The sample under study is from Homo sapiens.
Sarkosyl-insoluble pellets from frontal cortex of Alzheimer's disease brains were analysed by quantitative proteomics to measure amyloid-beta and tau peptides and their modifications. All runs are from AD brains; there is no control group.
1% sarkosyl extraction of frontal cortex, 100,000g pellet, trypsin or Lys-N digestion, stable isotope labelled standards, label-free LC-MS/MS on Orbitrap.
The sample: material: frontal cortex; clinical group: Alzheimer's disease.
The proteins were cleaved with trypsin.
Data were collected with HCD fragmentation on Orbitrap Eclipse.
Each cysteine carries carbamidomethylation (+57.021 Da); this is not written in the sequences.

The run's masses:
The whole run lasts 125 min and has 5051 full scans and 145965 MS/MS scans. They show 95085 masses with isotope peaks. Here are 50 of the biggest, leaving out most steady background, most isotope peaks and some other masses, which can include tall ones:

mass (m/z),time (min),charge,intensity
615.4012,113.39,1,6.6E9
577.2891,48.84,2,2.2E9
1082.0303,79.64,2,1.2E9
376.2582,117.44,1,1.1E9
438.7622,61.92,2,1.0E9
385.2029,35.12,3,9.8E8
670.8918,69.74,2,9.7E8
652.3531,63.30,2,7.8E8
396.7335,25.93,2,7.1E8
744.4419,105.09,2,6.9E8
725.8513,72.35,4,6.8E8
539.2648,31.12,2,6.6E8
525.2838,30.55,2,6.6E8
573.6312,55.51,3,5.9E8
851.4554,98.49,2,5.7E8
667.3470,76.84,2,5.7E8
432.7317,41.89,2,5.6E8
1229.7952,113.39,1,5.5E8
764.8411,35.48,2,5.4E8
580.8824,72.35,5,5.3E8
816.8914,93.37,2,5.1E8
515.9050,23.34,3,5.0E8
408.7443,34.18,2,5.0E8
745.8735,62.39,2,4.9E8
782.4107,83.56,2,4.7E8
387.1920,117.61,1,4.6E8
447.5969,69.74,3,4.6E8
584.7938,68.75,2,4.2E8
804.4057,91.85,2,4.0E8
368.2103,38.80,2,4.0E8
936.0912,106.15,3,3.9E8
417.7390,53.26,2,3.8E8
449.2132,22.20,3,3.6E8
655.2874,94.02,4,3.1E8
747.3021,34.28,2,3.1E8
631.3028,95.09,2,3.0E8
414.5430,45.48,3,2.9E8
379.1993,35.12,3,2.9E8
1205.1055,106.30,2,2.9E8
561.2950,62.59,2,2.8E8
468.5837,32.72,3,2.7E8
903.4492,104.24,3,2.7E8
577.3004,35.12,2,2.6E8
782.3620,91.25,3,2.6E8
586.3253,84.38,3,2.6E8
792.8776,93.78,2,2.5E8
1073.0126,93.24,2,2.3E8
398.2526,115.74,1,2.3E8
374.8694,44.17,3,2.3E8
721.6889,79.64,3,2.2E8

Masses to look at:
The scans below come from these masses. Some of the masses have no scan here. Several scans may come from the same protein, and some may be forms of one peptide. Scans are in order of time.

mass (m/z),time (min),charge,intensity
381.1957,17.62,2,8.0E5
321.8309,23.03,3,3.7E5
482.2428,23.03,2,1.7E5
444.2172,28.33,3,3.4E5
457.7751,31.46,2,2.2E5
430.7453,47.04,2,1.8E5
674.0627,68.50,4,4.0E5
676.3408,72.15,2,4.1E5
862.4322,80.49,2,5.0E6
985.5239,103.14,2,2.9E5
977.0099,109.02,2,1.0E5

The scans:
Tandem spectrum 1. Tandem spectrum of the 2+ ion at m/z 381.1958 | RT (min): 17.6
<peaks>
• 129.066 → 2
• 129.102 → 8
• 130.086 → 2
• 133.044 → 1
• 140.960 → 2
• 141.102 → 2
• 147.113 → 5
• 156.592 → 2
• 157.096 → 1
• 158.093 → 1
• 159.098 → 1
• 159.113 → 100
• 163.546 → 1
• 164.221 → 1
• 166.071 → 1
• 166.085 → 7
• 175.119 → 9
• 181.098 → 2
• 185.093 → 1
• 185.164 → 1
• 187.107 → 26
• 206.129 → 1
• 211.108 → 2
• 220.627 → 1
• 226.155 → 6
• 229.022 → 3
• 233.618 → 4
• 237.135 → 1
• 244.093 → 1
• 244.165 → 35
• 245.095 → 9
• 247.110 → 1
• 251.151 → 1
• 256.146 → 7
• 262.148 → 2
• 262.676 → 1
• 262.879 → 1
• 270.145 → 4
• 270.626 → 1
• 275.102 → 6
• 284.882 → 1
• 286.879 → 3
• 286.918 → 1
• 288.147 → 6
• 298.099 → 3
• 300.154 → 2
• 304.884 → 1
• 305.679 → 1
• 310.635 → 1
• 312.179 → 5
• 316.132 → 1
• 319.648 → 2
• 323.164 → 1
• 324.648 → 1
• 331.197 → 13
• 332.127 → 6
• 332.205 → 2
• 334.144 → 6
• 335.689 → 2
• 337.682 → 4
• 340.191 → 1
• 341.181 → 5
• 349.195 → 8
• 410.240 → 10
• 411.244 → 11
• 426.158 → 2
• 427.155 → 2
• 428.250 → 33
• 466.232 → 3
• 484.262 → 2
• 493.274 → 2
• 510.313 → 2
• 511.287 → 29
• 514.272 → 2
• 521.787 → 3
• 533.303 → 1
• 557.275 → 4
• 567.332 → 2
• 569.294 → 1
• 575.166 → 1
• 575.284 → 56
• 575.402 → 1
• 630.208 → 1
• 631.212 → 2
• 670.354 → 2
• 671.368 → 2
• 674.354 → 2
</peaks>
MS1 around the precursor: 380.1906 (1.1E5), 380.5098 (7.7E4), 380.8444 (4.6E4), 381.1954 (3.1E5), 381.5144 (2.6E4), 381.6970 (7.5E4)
Annotation: y1+ 147.113, y2+ 244.165, y3+ 331.197, y4+ 428.250, y5+ 575.284, y5++ 288.147, y6+ 674.354, y6++ 337.682, b2+ 187.107, b3+ 334.144, y1-H2O+ 129.102, y1-NH3+ 130.086, y2-H2O+ 226.155, y4-H2O+ 410.240, y5-CH4SO+ 511.287, y5-H2O+ 557.275, y5-CH4SO++ 256.146, y6-CH4SO++ 305.679, b3-CH4SO+ 270.145, b3-H2O+ 316.132, a2+ 159.113, precursor-CH4SO++ 349.195, int PS-CO 157.096, int PS 185.093, int M(ox)P 245.095, int VM(ox) 247.110, int M(ox)PS 332.127
Rank 1: SVM(ox)PSPK
Confidence: 99%
Next best: none

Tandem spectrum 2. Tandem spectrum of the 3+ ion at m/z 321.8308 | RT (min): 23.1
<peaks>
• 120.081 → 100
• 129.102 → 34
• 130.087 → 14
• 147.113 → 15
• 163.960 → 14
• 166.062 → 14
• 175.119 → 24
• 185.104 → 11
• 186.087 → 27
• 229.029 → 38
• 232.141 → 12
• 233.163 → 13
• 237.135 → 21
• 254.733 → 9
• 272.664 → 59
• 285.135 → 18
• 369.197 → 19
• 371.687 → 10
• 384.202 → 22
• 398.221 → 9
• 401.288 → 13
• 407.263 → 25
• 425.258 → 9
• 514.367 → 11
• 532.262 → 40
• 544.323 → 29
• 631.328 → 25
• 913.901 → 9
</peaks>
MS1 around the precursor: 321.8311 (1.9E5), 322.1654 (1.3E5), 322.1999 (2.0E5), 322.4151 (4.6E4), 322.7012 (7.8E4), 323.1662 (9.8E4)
Annotation: y1+ 175.119, y2+ 232.141, y3+ 369.197, y3++ 185.104, y4+ 532.262, y5+ 631.328, y6-NH3++ 371.687, F immonium 120.081
Rank 1: FGQVYHGR
Confidence: 99%
Next best: none

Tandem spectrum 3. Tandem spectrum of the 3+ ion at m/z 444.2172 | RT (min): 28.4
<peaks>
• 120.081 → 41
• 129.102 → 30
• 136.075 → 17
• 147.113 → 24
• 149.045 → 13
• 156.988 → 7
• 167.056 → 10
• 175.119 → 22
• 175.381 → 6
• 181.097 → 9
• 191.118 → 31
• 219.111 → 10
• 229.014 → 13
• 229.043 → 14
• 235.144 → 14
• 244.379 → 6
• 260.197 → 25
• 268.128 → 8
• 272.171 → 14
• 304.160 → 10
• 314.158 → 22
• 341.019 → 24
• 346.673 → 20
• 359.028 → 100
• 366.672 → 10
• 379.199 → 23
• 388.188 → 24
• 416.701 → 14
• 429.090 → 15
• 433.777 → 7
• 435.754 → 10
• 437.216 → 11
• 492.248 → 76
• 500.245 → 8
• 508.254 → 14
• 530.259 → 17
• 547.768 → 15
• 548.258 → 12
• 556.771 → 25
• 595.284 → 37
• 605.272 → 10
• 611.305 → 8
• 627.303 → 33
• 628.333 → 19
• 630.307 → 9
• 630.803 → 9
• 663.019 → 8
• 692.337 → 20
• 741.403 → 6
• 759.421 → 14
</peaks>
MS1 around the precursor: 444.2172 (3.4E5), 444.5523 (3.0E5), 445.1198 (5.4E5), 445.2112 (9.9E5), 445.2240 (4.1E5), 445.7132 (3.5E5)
Annotation: y1+ 175.119, y2+ 304.160, y4+ 530.259, y6++ 379.199, y8++ 492.248, y9++ 556.771, y10++ 630.307, b2+ 219.111, y9-H2O++ 547.768, y9-NH3++ 548.258, a2+ 191.118, F immonium 120.081, y10++ isotope 630.803
Rank 1: AFEPEARPEER
Confidence: 99%
Next best: none

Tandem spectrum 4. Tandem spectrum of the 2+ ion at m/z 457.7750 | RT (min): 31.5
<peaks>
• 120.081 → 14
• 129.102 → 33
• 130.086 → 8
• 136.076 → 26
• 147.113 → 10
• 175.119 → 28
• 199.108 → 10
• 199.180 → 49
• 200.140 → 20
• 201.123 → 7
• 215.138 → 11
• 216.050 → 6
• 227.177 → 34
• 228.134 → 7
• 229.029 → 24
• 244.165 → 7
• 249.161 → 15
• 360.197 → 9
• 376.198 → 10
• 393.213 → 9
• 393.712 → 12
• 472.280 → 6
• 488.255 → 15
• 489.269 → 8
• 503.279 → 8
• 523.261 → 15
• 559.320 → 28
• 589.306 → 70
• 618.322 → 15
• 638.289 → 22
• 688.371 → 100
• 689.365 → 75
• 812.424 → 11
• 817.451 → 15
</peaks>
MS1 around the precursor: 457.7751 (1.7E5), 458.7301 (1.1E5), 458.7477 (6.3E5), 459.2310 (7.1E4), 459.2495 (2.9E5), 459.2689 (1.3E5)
Annotation: y1+ 175.119, y3+ 360.197, y4+ 488.255, y5+ 589.306, y6+ 688.371, b2+ 227.177, a2+ 199.180, int VT 201.123
Rank 1: LLVTQANR
Confidence: 99%
Next best: none

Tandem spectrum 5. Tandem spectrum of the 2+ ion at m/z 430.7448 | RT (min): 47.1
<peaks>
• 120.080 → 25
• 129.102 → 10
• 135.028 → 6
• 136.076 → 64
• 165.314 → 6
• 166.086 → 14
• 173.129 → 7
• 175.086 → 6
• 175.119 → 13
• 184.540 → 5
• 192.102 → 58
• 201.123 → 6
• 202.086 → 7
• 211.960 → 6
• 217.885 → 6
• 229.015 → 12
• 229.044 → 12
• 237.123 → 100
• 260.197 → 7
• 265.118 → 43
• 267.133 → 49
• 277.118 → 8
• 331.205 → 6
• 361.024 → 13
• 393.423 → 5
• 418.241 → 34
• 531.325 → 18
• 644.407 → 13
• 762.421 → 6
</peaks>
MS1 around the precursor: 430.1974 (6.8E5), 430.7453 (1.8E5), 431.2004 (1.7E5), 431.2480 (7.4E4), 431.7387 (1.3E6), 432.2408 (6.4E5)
Annotation: y1+ 175.119, y3+ 331.205, y4+ 418.241, y5+ 531.325, y6+ 644.407
Rank 1: ESLLSGVR
Confidence: 90%
Next best: none

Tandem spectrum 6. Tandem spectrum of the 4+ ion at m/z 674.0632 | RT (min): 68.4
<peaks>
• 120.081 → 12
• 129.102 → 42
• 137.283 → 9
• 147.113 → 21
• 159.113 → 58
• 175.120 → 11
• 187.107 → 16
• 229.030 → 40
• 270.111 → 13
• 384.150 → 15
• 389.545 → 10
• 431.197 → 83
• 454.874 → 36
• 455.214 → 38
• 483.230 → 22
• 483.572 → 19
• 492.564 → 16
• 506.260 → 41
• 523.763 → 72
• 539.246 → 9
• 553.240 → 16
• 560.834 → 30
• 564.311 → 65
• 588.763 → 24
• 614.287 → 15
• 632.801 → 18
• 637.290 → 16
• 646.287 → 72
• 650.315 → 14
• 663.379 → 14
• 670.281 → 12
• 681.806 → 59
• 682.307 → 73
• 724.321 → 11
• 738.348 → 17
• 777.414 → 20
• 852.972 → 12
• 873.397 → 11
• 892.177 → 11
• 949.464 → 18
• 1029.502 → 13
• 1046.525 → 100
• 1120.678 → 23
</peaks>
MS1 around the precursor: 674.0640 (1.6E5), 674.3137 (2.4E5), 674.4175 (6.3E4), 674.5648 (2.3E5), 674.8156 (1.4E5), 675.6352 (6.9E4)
Annotation: no assignments
Rank 1: not identified

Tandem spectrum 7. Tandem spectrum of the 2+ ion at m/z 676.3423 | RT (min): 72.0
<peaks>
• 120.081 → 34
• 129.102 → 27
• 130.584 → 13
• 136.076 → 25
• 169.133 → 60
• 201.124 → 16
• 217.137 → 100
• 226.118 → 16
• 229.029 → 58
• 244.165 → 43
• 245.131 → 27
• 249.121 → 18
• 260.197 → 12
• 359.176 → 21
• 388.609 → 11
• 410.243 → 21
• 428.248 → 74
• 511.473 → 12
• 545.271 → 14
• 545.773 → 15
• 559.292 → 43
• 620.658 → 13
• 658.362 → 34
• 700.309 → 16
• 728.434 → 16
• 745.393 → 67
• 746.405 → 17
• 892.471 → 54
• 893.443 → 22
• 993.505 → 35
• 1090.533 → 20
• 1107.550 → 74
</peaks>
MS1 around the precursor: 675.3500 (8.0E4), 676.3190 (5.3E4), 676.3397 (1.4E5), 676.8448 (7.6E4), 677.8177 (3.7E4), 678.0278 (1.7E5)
Annotation: y2+ 244.165, y4+ 428.248, y5+ 559.292, y6+ 658.362, y7+ 745.393, y8+ 892.471, y9+ 993.505, y10+ 1107.550, b2+ 245.131, b3+ 359.176, y1-H2O+ 129.102, y4-H2O+ 410.243, y10-NH3+ 1090.533, y10-H2O++ 545.271, y10-NH3++ 545.773, a2+ 217.137, F immonium 120.081
Rank 1: IMNTFSVMPSPK
Confidence: 99%
Next best: none

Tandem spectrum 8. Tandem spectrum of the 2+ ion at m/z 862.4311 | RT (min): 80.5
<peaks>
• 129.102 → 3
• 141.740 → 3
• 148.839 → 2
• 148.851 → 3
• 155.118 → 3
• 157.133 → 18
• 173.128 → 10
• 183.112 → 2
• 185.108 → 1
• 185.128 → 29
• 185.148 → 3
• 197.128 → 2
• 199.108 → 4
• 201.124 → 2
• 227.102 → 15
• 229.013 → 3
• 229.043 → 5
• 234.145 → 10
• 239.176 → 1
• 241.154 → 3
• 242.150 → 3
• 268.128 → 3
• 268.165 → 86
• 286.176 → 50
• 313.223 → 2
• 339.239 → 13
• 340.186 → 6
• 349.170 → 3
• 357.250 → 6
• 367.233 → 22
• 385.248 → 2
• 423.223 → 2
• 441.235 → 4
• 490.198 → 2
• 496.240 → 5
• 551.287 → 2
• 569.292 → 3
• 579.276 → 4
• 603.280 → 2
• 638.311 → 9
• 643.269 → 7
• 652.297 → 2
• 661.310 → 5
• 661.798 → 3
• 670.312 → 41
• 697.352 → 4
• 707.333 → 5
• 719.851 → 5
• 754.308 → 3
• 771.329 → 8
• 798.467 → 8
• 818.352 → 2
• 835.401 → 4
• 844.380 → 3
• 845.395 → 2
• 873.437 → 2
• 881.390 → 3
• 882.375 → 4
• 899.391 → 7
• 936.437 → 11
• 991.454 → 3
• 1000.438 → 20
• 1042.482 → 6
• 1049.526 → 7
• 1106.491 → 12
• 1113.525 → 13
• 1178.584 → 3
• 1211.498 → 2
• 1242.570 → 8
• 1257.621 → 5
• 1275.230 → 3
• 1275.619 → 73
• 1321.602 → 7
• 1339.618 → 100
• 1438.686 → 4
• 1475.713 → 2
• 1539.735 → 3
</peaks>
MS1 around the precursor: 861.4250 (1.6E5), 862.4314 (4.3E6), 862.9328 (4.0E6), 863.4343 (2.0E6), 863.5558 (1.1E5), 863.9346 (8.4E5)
Annotation: y2+ 234.145, y3+ 349.170, y4+ 496.240, y5+ 643.269, y6+ 771.329, y7+ 899.391, y8+ 1000.438, y9+ 1113.525, y10+ 1242.570, y11+ 1339.618, y11++ 670.312, y12+ 1438.686, y12++ 719.851, y13+ 1539.735, b2+ 185.128, b3+ 286.176, b4+ 385.248, y1-H2O+ 129.102, y5-CH4SO+ 579.276, y6-CH4SO+ 707.333, y6-NH3+ 754.308, y8-CH4SO+ 936.437, y9-CH4SO+ 1049.526, y11-CH4SO+ 1275.619, y11-H2O+ 1321.602, y11-CH4SO++ 638.311, y11-H2O++ 661.310, y11-NH3++ 661.798, b3-H2O+ 268.165, b4-H2O+ 367.233, a2+ 157.133, a4+ 357.250, int TV-CO 173.128, int TV-H2O 183.112, int VP 197.128, int PE-CO 199.108, int TV 201.124, int PE 227.102, int PEL 340.186, int PELT 441.235, int PELTQ 569.292, int PELTQQ 697.352
Rank 1: ALTVPELTQQM(ox)FDSK
Confidence: 99%
Next best: none

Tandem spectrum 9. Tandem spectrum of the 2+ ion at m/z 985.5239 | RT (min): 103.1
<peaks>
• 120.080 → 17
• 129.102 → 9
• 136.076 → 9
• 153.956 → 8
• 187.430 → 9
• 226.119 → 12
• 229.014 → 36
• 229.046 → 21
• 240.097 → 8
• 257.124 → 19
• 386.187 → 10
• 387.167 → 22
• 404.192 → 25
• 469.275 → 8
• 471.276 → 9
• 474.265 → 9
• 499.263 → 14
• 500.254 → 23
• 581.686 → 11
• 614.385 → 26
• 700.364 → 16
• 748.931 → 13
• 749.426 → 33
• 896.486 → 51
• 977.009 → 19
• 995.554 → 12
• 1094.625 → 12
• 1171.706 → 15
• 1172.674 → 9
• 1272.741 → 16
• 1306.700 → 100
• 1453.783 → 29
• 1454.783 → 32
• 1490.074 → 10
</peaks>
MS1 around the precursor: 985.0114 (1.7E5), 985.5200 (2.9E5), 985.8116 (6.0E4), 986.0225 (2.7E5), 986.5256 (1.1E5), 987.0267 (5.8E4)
Annotation: y4+ 474.265, y6+ 700.364, y8+ 896.486, y9+ 995.554, y10+ 1094.625, y12+ 1306.700, y13+ 1453.783, b2+ 257.124, b3+ 404.192, b2-NH3+ 240.097, b3-H2O+ 386.187, b3-NH3+ 387.167, b4-H2O+ 499.263, b4-NH3+ 500.254, precursor-NH3++ 977.009, F immonium 120.080, y13+ isotope 1454.783
Rank 1: QQFIFPDVVPVPETPTR
Confidence: 99%
Next best: none

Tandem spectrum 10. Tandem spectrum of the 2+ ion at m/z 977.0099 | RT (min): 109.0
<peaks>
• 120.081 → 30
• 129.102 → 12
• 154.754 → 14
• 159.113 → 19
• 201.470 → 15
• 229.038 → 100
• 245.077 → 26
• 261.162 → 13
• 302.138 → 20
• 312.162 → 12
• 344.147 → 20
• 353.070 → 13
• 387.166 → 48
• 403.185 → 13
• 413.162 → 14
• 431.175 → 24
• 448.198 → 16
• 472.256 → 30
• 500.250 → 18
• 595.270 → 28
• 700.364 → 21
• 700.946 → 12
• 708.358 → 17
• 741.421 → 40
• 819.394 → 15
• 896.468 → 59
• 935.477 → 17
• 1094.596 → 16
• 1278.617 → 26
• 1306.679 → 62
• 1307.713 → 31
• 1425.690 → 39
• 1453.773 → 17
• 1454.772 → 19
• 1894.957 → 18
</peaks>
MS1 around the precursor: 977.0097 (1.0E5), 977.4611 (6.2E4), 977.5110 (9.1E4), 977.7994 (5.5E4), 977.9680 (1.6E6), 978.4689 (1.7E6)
Against scan 9, this peptide measures about 17.03 Da lighter. Shared peaks include that scan's y6+, y8+, y12+ and y13+. Moved by the same mass: that scan's b3+ to 387.166.
Annotation: y6+ 700.364, y8+ 896.468, y12+ 1306.679, y13+ 1453.773, b3+ 387.166, b4+ 500.250, a4+ 472.256, F immonium 120.081, y13+ isotope 1454.772
Rank 1: (pyro)-QQFIFPDVVPVPETPTR
Confidence: 90%
Next best: none

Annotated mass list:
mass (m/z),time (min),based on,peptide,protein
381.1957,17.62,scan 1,SVM(ox)PSPK,TUBB2B (or a close relative)
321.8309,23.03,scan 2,FGQVYHGR,KSR2
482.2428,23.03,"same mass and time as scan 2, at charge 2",FGQVYHGR,KSR2
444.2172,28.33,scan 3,AFEPEARPEER,ARHGEF28
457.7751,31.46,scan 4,LLVTQANR,ARHGEF28
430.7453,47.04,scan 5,ESLLSGVR,ARHGEF28
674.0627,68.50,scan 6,unknown,-
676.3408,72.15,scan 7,IMNTFSVMPSPK,TUBB2B (or a close relative)
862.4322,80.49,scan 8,ALTVPELTQQM(ox)FDSK,TUBB2B (or a close relative)
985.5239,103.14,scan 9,QQFIFPDVVPVPETPTR,KSR2
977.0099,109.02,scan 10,(pyro)-QQFIFPDVVPVPETPTR,KSR2

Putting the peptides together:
- Scans 1, 7 and 8: 3 peptides of Tubulin beta-2B chain (TUBB2B, Q9BVA1). These scans cover residues 163-174 and 283-297 of its 445 residues. Each could also come from a close relative.
- Scans 2, 9 and 10: 2 peptides of Kinase suppressor of Ras 2 (KSR2, Q6VAB6). These scans cover residues 571-587 and 677-684 of its 950 residues.
- Scans 3, 4 and 5: 3 peptides of Rho guanine nucleotide exchange factor 28 (ARHGEF28, Q8N1W1). These scans cover residues 102-109, 281-291 and 546-553 of its 1705 residues.